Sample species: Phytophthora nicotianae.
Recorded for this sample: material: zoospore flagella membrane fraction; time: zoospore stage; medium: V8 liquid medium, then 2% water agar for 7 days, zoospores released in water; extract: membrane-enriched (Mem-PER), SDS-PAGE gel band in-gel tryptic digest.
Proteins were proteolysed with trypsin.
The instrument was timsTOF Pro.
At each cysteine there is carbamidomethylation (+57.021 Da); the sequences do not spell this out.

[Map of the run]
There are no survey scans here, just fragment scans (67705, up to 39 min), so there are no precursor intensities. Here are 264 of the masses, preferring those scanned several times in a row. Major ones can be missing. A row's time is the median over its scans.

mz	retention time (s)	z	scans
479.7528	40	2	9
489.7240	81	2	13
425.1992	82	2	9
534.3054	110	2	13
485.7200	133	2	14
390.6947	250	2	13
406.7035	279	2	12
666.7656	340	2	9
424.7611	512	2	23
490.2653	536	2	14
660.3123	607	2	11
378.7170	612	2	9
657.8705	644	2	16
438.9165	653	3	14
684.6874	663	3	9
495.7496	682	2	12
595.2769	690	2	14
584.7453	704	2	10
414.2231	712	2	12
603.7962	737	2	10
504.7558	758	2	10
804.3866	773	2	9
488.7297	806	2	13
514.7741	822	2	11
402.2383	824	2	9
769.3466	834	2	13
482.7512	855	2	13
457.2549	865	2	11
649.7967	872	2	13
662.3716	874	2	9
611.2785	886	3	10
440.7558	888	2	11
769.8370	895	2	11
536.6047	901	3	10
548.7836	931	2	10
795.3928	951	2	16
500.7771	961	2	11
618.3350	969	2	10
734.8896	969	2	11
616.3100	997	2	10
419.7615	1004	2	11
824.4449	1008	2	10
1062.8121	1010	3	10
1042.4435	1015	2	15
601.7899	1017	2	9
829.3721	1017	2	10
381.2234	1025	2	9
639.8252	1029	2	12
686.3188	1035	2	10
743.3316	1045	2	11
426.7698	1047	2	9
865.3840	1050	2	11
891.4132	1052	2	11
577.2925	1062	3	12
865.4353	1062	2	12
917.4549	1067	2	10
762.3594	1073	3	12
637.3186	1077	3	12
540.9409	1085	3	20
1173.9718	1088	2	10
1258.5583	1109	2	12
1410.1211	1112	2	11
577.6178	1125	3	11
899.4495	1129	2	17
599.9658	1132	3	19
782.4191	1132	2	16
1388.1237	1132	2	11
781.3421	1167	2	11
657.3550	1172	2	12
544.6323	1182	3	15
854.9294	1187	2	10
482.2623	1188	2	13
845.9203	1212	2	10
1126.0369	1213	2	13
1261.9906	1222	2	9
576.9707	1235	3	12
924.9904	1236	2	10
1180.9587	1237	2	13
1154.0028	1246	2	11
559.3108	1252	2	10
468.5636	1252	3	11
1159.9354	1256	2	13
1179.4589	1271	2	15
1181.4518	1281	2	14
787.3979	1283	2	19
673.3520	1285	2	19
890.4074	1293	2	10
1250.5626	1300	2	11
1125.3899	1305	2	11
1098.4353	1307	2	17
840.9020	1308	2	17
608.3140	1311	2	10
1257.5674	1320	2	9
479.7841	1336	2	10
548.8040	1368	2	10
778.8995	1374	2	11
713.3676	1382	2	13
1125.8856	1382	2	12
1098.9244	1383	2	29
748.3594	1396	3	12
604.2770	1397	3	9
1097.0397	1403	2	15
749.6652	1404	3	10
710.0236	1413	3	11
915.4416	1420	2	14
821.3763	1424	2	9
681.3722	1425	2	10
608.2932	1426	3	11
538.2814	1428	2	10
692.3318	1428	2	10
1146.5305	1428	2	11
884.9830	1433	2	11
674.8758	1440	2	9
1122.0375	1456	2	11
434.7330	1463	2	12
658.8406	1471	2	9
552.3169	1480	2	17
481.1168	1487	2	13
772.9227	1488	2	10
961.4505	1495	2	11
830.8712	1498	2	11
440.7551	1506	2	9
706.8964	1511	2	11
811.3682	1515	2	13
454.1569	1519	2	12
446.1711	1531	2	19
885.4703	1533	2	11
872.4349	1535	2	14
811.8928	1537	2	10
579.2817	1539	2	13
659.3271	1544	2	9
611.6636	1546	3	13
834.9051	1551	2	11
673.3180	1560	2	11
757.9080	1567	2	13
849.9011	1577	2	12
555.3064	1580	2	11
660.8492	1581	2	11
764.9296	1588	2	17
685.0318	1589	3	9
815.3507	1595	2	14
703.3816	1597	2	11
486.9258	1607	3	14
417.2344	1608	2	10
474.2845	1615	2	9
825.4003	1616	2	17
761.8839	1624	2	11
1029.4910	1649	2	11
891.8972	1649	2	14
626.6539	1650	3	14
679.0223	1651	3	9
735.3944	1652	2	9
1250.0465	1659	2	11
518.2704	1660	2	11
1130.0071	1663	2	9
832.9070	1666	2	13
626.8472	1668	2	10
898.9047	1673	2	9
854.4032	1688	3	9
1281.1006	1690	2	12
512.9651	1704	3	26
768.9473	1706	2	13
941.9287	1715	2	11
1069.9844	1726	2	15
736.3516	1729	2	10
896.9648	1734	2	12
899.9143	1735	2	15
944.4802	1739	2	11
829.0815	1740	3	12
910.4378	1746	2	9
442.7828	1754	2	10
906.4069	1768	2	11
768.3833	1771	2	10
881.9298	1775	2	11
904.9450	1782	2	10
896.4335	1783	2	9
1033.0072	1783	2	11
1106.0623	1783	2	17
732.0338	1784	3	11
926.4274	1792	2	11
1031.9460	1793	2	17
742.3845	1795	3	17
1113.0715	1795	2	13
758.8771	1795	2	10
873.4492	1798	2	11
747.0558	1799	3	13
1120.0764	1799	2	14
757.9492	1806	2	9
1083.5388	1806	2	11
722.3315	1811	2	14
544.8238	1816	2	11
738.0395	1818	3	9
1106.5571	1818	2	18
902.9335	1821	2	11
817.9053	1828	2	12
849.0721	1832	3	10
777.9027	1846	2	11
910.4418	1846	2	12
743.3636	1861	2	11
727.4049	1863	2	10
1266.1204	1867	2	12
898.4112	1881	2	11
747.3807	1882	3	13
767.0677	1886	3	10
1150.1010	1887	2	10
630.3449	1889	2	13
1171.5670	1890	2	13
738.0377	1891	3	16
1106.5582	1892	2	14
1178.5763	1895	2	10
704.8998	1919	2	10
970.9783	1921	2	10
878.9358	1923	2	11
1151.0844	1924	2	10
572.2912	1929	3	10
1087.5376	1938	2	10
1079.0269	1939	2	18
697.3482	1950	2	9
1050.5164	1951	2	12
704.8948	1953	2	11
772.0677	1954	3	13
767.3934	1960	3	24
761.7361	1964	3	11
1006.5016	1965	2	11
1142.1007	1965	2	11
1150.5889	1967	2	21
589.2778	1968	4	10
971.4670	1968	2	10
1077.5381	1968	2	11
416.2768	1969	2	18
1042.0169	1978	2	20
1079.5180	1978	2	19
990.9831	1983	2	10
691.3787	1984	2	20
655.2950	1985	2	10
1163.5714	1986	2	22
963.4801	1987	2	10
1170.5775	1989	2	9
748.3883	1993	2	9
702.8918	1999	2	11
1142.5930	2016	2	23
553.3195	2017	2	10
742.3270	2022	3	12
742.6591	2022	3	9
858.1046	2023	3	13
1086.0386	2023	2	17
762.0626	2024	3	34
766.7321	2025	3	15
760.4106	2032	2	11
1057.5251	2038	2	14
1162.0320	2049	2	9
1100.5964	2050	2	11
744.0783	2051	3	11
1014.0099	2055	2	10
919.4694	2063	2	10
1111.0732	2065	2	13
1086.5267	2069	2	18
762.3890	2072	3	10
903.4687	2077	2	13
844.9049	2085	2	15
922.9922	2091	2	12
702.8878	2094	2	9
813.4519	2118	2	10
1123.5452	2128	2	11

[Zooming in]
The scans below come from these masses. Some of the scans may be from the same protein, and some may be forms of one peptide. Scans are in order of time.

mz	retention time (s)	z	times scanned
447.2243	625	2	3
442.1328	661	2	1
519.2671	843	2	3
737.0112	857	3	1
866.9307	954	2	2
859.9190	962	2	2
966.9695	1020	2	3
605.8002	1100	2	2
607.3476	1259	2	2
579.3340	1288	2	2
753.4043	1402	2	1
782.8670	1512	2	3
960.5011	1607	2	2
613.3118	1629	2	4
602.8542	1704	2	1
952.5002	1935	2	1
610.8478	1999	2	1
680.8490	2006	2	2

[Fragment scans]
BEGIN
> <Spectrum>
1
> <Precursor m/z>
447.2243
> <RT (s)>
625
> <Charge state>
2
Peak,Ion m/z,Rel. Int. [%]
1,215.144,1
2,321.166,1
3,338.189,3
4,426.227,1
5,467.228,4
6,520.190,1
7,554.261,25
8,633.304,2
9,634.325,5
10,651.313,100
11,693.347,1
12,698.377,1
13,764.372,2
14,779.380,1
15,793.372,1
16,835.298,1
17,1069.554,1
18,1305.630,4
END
Assigned peaks:
338.189,y2
467.228,y3
554.261,y4
633.304,y5-18
651.313,y5
Rank 1: EIPSEYR 99%

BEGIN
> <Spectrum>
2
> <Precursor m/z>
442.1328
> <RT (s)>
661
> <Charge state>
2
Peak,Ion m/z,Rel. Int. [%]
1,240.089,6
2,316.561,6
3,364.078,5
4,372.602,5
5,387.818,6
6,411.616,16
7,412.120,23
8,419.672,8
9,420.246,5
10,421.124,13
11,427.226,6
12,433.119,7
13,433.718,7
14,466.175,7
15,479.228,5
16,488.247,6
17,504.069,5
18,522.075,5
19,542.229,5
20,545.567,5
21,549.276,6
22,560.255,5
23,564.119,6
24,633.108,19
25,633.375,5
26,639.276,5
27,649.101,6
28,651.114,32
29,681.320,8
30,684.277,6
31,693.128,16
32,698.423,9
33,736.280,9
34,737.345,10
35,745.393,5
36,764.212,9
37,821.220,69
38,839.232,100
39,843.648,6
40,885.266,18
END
Assigned peaks: -
Rank 1: not identified

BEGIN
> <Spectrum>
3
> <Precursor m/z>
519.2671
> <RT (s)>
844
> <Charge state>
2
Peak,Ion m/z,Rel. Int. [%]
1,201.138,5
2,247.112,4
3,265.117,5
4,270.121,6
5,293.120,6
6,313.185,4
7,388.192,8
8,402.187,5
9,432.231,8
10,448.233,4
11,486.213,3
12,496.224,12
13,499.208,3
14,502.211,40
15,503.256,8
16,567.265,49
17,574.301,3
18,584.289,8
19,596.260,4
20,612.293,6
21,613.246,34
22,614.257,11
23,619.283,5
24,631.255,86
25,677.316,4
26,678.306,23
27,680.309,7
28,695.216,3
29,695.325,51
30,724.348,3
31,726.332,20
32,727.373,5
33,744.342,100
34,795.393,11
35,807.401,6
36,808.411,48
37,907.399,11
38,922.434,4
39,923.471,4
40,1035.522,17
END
Assigned peaks: -
Rank 1: unassigned

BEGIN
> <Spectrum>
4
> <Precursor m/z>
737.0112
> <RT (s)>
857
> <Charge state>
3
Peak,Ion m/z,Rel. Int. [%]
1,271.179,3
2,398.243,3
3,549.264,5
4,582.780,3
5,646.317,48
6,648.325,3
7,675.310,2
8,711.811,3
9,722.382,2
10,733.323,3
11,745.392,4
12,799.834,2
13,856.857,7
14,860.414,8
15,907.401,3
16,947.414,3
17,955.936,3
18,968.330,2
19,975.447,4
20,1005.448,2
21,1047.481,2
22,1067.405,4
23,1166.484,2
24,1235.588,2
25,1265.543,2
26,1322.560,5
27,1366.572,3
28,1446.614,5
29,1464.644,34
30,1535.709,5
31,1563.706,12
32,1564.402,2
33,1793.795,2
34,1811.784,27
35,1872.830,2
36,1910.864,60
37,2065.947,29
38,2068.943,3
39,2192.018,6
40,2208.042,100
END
Assigned peaks:
398.243,b5
549.264,y5
646.317,y6
675.310,b14(2+)
745.392,y7
799.834,y15(2+)
856.857,y16(2+)
860.414,y8
947.414,y18-17(2+)
955.936,y18(2+)
975.447,y9
1005.448,y19(2+)
1446.614,b15-18
1464.644,b15
1535.709,a16
1563.706,b16
1793.795,y17-18
1811.784,y17
1872.830,b19-18
1910.864,y18
Rank 1: AAGVVVNAHNDDADDVPTEGSR 90%

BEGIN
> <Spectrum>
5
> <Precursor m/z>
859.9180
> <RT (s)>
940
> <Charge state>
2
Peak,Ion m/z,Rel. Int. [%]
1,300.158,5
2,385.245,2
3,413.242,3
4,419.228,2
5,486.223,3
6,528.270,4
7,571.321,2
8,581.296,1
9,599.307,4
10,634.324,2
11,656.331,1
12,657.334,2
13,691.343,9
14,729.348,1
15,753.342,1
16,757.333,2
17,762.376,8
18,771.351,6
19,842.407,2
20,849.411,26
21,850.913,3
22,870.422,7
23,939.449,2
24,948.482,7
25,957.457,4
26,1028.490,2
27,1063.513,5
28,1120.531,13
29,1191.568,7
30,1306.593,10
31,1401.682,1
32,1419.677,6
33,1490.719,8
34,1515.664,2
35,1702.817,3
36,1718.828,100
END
Assigned peaks:
300.158,b3
385.245,a4
413.242,b4
419.228,y5
528.270,b5
581.296,b6-18
599.307,b6
634.324,y8
656.331,b7
691.343,y9
753.342,b8-18
762.376,y10
771.351,b8
849.411,y11
850.913,precursor-18(2+)
870.422,b9
939.449,b10-18
948.482,y12
957.457,b10
1028.490,b11
1063.513,y13
1120.531,y14
1191.568,y15
1306.593,y16
1401.682,y17-18
1419.677,y17
1490.719,y18
1718.828,precursor
Rank 1: VEAIDAGDVSAGGSAGSGAK 99%

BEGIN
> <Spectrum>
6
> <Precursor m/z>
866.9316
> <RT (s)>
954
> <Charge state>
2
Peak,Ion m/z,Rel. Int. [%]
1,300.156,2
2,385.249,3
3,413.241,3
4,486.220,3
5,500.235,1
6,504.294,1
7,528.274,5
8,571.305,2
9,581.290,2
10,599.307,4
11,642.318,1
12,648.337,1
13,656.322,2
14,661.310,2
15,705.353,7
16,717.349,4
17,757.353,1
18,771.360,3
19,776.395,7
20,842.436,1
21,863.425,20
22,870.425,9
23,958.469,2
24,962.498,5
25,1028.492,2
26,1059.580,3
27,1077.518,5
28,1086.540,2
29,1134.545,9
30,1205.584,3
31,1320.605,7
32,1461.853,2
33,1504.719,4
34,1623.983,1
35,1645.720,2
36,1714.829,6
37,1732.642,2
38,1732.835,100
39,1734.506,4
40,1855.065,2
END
Assigned peaks: -
Rank 1: unknown

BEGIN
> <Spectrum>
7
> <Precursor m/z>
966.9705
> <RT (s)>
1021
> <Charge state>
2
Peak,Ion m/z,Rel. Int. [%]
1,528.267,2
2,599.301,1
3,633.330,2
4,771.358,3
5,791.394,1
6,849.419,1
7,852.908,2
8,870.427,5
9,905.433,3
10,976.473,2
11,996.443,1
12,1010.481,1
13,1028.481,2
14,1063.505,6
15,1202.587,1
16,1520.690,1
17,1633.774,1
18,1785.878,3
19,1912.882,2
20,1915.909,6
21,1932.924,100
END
Assigned peaks:
528.267,b5
599.301,b6
633.330,y7
771.358,b8
791.394,y9
849.419,b20-17(2+)
852.908,y20(2+)
870.427,b9
905.433,y11
976.473,y12
1010.481,b11-18
1028.481,b11
1063.505,y13
1520.690,y18
1633.774,y19
1785.878,b21
1932.924,precursor
Rank 1: VEAIDAGDVSAGGSAGSGAK(+14.02)AE 45% or VEAIDAGDVSAGGSAGSGAKAE(+14.02) 40% or none of these 15%
The peaks do not settle the modification site.

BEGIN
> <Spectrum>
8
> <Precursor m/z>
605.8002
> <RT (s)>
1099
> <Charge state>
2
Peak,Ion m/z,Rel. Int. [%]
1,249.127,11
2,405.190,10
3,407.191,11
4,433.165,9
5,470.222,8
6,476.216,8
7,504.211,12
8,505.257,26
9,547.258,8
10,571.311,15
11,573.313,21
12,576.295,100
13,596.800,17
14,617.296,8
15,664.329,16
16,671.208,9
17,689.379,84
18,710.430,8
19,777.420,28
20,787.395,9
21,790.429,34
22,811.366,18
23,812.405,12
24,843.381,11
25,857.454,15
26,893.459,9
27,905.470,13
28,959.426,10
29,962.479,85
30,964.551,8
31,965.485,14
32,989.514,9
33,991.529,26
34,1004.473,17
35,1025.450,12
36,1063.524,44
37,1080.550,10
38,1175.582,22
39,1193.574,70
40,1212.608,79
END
Assigned peaks:
249.127,b2
504.211,b5-18
505.257,y4
576.295,y5
596.800,precursor-18(2+)
617.296,b6-18
689.379,y6
787.395,b8-18
790.429,y7
962.479,y9
1063.524,y10
Rank 1: FTGDTIAVACR 99%

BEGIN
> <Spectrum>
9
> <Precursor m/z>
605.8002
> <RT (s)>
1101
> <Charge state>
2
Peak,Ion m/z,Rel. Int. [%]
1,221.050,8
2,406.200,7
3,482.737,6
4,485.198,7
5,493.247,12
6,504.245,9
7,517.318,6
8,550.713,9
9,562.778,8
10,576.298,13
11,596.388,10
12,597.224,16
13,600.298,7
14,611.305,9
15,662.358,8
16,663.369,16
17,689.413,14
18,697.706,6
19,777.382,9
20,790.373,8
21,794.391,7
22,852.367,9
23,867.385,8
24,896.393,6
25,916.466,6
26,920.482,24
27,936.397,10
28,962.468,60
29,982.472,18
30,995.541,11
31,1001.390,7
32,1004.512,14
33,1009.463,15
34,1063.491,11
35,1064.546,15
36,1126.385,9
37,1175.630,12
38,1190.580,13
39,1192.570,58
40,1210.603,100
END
Assigned peaks:
576.298,y5
962.468,y9
Rank 1: FTGDTIAVACR 60% or none of these 40%

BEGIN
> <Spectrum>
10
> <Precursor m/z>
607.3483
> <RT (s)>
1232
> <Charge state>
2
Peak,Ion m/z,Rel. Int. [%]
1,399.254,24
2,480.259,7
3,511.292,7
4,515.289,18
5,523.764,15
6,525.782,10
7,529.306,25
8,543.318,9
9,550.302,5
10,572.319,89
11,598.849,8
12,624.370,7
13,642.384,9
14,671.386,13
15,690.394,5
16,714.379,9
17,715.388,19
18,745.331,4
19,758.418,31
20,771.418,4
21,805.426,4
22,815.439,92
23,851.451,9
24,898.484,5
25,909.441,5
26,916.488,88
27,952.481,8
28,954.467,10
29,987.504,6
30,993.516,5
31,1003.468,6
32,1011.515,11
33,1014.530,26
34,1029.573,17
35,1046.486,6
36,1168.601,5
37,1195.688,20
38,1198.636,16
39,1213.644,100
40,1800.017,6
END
Assigned peaks:
515.289,y11(2+)
543.318,b6
572.319,y6
624.370,b7-18
642.384,b7
671.386,y7
758.418,y8
815.439,y9
898.484,y10-18
916.488,y10
1029.573,y11
Rank 1: LALTGSVPAAGTR 99%

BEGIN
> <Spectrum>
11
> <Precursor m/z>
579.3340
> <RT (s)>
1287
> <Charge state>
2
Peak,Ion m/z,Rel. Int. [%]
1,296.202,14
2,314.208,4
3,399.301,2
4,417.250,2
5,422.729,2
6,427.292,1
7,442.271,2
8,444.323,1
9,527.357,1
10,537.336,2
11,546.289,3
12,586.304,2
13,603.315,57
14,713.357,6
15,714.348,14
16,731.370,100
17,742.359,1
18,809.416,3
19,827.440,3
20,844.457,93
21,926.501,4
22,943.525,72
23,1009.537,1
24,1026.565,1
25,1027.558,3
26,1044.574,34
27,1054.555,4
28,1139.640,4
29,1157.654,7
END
Assigned peaks:
296.202,b3-18
314.208,b3
399.301,a4
417.250,y3
422.729,y7(2+)
427.292,b4
442.271,internal TVIQ
537.336,b5-18
546.289,y4
603.315,y5
713.357,y6-18
714.348,y6-17
731.370,y6
827.440,y7-17
844.457,y7
926.501,y8-17
943.525,y8
1026.565,y9-18
1027.558,y9-17
1044.574,y9
1157.654,precursor
Rank 1: ITVIQGEELR 99%

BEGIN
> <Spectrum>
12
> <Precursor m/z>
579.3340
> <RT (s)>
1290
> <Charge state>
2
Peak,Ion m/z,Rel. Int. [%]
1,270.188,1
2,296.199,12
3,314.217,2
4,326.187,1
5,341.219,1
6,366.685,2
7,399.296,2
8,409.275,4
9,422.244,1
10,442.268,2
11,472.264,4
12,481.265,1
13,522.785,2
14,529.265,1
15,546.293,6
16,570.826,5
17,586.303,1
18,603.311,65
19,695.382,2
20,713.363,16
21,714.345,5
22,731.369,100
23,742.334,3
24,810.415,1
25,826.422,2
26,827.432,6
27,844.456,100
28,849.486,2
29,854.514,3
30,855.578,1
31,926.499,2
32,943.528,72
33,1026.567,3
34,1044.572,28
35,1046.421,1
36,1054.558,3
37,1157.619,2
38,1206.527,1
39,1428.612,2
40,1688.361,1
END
Same precursor as scan 11 and at about the same time. Recurring here: that scan's y4, y5, y6, y7, y8 and y9.
Assigned peaks:
296.199,b3-18
341.219,internal VIQ
409.275,b4-18
442.268,internal TVIQ
472.264,y8(2+)
522.785,y9(2+)
529.265,y4-17
546.293,y4
570.826,precursor-17(2+)
603.311,y5
713.363,y6-18
714.345,y6-17
731.369,y6
827.432,y7-17
844.456,y7
926.499,y8-17
943.528,y8
1026.567,y9-18
1044.572,y9
Rank 1: ITVIQGEELR 99%

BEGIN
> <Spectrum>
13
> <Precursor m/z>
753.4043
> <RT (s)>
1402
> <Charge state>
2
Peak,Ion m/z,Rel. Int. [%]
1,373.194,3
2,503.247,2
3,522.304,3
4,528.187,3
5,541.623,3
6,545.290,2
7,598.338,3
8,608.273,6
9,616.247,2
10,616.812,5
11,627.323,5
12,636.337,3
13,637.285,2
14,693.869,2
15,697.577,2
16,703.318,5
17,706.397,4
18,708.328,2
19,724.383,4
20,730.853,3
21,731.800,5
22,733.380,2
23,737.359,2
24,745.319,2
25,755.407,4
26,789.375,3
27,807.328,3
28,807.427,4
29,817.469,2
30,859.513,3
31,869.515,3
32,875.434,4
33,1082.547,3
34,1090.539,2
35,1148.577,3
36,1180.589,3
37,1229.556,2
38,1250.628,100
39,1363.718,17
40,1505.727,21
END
Assigned peaks:
616.812,y12-18(2+)
807.427,y7
1082.547,y10
1250.628,y12
1363.718,y13
Rank 1: AAIPASSTEAYSLPK 90%

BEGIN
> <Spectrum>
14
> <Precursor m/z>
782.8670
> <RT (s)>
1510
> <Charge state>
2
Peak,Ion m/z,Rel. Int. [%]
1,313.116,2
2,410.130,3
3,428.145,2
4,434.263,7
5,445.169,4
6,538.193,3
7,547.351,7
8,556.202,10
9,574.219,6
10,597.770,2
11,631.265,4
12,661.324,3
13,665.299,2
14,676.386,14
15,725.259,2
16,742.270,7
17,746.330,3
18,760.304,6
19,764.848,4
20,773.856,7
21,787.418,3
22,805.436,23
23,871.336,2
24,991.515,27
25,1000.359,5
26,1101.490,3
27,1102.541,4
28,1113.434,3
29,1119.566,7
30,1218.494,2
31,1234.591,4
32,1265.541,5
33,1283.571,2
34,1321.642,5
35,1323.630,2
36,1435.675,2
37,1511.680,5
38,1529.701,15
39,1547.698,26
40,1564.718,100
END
Assigned peaks:
313.116,b3-18
428.145,b4-18
434.263,y4
445.169,internal NSDQ
547.351,y5
556.202,b5-18
574.219,b5
661.324,y11(2+)
676.386,y6
742.270,b6-18
760.304,b6
773.856,precursor-18(2+)
787.418,y7-18
805.436,y7
871.336,b7-18
991.515,y8
1000.359,b8-18
1102.541,y9-17
1113.434,b9-18
1119.566,y9
1218.494,b10
1234.591,y10
1321.642,y11
1435.675,y12
1564.718,precursor
Rank 1: ENSDQWEELSVTK 99%

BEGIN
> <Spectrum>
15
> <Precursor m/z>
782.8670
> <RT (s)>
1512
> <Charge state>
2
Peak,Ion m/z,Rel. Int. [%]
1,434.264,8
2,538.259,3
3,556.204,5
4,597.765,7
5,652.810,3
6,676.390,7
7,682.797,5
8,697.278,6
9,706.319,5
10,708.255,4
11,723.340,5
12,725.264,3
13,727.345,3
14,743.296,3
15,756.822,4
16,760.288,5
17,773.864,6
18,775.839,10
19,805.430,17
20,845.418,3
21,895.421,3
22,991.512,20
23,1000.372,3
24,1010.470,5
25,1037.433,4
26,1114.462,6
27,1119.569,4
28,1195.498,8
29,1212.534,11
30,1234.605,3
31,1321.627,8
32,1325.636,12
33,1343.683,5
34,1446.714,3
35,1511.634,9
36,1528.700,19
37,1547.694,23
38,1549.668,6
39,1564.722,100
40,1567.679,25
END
The same precursor as scan 14 and at about the same time. The peaks in common include scan 14's b6, y4, y6, y7, y8, y9, y10 and y11.
Assigned peaks:
434.264,y4
556.204,b5-18
652.810,y11-17(2+)
676.390,y6
760.288,b6
773.864,precursor-18(2+)
805.430,y7
991.512,y8
1000.372,b8-18
1119.569,y9
1234.605,y10
1321.627,y11
1564.722,precursor
Rank 1: ENSDQWEELSVTK 99%

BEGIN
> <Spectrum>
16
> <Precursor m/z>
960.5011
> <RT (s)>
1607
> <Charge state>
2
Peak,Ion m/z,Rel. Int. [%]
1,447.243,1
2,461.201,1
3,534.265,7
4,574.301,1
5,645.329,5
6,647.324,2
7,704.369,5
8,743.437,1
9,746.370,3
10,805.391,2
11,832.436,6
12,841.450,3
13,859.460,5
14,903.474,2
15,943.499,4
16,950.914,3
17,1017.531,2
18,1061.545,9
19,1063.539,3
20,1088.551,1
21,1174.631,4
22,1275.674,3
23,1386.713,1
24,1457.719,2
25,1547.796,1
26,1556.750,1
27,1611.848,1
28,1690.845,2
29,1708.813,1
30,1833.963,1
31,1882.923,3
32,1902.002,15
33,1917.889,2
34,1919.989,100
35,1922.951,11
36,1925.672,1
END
Assigned peaks:
534.265,y5
574.301,b5
645.329,b6
704.369,y7
746.370,b7
832.436,y8
841.450,b8-18
859.460,b8
903.474,y9
1017.531,b10
1061.545,y11
1088.551,b11
1174.631,y12
1275.674,y13
1386.713,b14
1919.989,precursor
Rank 1: VIVDM(+15.99)ATLTGAQGISTGNR 90%

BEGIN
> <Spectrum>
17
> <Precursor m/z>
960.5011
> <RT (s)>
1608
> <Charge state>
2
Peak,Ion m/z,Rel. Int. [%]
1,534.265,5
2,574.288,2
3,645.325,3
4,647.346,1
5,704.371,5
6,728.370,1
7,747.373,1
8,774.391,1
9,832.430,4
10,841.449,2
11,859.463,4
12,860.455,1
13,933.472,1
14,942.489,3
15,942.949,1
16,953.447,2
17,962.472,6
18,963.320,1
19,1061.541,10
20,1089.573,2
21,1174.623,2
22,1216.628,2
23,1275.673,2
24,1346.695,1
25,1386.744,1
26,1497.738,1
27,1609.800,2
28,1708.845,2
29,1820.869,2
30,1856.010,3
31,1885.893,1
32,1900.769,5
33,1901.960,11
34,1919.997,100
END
Same precursor as scan 16 and at about the same time. Recurring here: that scan's b6, b8, y5, y7, y8, y11, y12 and y13.
Assigned peaks:
534.265,y5
574.288,b5
645.325,b6
647.346,y6
704.371,y7
728.370,b7-18
747.373,y15(2+)
832.430,y8
841.449,b8-18
859.463,b8
942.489,b9-18
1061.541,y11
1174.623,y12
1216.628,b12
1275.673,y13
1346.695,y14
1386.744,b14
1919.997,precursor
Rank 1: VIVDM(+15.99)ATLTGAQGISTGNR 99%

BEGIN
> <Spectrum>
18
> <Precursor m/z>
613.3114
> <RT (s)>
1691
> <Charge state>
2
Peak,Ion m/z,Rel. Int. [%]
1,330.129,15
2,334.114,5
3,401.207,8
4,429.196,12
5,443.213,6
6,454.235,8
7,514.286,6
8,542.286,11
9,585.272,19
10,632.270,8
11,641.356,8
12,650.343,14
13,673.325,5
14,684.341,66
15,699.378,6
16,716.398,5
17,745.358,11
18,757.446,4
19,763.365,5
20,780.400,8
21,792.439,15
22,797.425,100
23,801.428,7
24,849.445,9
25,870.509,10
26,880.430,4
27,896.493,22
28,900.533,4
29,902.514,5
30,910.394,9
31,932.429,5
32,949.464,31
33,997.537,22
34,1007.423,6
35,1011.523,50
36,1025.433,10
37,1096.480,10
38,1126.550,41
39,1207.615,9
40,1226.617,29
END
Assigned peaks:
330.129,b3
401.207,a4
429.196,b4
443.213,internal DDVL
454.235,y4
514.286,a5
542.286,b5
585.272,y5
641.356,b6
684.341,y6
780.400,y7-17
797.425,y7
896.493,y8
1011.523,y9
1126.550,y10
Rank 1: VDDVLVMYSGK 99%

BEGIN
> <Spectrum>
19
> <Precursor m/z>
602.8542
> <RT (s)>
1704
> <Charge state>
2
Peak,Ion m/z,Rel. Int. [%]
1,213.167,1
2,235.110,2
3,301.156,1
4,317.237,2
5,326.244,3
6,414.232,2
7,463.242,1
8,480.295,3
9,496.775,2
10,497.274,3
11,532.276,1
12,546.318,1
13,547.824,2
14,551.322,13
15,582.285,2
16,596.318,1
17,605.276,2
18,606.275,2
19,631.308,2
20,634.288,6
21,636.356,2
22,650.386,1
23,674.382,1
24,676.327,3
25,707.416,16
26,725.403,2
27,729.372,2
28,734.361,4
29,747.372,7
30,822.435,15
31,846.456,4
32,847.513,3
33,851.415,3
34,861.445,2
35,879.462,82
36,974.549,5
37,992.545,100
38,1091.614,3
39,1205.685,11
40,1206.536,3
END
Assigned peaks:
235.110,internal AY
326.244,b3
496.775,y10(2+)
546.318,y11(2+)
551.322,y5
650.386,y6
707.416,y7
822.435,y8
861.445,y9-18
879.462,y9
974.549,y10-18
992.545,y10
1091.614,y11
Rank 1: LVLGDGVAYAVK 99%

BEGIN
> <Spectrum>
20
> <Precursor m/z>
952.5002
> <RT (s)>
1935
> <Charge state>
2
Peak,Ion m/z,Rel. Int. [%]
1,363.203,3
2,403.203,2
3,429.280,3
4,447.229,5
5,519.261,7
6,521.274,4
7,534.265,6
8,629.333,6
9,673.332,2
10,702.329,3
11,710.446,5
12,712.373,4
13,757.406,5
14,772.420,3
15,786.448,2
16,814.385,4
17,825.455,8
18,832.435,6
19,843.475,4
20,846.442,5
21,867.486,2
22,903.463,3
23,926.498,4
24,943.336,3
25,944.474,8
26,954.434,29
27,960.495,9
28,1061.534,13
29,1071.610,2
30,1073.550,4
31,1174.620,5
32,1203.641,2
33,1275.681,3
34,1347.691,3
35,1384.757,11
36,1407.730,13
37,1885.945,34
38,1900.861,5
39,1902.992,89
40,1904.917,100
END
Compared with scan 16, the neutral mass is about 16.00 Da lighter. The peaks in common include scan 16's y5, y8, y9, y11, y12 and y13. Shifted by that mass: scan 16's b6 to 629.333, b8 to 843.475.
Assigned peaks:
447.229,y4
534.265,y5
629.333,b6
712.373,b7-18
825.455,b8-18
832.435,y8
843.475,b8
903.463,y9
926.498,b9-18
960.495,y10
1061.534,y11
1174.620,y12
1275.681,y13
Rank 1: VIVDMATLTGAQGISTGNR 90%

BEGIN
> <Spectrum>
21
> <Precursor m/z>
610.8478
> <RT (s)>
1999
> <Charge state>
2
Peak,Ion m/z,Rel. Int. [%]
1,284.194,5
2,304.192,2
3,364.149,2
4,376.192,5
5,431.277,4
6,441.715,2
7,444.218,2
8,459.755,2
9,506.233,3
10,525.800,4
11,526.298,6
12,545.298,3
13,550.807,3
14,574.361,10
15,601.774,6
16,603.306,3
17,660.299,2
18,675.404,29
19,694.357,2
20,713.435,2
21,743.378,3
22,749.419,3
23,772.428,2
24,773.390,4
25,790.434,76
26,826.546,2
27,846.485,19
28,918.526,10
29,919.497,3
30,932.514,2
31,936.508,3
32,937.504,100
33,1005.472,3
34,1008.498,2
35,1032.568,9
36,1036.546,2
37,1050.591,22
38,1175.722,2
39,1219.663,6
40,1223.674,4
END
Assigned peaks:
284.194,b3
376.192,internal IFD
525.800,y10(2+)
574.361,y6
675.404,y7
743.378,b8-18
772.428,y8-18
790.434,y8
919.497,y9-18
937.504,y9
1032.568,y10-18
1050.591,y10
Rank 1: GIIFDTGGLSIK 90%

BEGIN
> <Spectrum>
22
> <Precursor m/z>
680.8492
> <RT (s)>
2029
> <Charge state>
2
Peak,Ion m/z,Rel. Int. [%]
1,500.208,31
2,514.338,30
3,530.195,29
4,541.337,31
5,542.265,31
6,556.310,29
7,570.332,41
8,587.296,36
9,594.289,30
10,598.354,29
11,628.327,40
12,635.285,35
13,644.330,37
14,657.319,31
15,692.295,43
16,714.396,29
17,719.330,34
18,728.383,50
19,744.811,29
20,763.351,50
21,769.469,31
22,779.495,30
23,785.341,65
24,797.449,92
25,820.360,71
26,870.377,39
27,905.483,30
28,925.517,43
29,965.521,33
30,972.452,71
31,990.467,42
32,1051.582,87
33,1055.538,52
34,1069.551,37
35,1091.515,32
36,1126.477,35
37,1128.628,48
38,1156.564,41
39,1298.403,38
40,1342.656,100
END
Assigned peaks:
541.337,b6
598.354,b7
635.285,y7
692.295,y8
763.351,y9
797.449,b10
820.360,y10
925.517,b12
972.452,y12-18
990.467,y12
1069.551,b14
1091.515,y13
Rank 1: GLVTGLGAGAGAGSSW 99%

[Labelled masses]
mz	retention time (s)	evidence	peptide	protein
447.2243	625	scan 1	EIPSEYR	Uncharacterized protein (W2N935)
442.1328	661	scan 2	unassigned	-
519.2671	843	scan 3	unassigned	-
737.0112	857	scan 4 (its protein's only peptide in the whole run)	AAGVVVNAHNDDADDVPTEGSR	Hexose transporter 1 (W2NR98) (rests on one peptide)
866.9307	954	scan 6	unassigned	-
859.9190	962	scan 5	VEAIDAGDVSAGGSAGSGAK	Ubiquitin-like domain-containing protein (W2J5J9)
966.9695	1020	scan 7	VEAIDAGDVSAGGSAGSGAK(+14.02)AE (site uncertain)	Ubiquitin-like domain-containing protein (W2J5J9)
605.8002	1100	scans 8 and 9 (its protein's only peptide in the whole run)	FTGDTIAVACR	Aladin seven-bladed propeller domain-containing protein (W2KPC3) (rests on one peptide)
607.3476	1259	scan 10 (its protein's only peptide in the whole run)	LALTGSVPAAGTR	HEAT repeat-containing protein 5B (A0A0W8CN50) (rests on one peptide)
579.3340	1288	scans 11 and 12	ITVIQGEELR	Cytosol aminopeptidase domain-containing protein (W2H0K2)
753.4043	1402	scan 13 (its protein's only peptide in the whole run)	AAIPASSTEAYSLPK	Transmembrane protein (W2MIJ0) (rests on one peptide)
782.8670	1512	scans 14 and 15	ENSDQWEELSVTK	Ubiquitin-like domain-containing protein (W2J5J9)
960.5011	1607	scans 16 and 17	VIVDM(+15.99)ATLTGAQGISTGNR	Cytosol aminopeptidase domain-containing protein (W2H0K2)
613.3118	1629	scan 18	VDDVLVMYSGK	Cytosol aminopeptidase domain-containing protein (W2H0K2)
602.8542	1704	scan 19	LVLGDGVAYAVK	Cytosol aminopeptidase domain-containing protein (W2H0K2)
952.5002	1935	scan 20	VIVDMATLTGAQGISTGNR	Cytosol aminopeptidase domain-containing protein (W2H0K2)
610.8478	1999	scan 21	GIIFDTGGLSIK	Cytosol aminopeptidase domain-containing protein (W2H0K2)
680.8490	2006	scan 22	GLVTGLGAGAGAGSSW	Uncharacterized protein (W2N935)

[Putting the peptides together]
- Scans 1 and 22: 2 peptides of Uncharacterized protein (AM587_10014799, W2N935). These scans cover residues 6-12 and 50-65 of its 100 residues.
- Scans 5, 7, 14 and 15: 3 peptides of Ubiquitin-like domain-containing protein (AM587_10015788, W2J5J9). These scans cover residues 80-114 of its 114 residues.
- Scans 11, 12, 16, 17, 18, 19, 20 and 21: 5 peptides of Cytosol aminopeptidase domain-containing protein (L915_07025, W2H0K2). These scans cover residues 242-251, 294-305, 360-370, 383-394 and 400-418 of its 534 residues.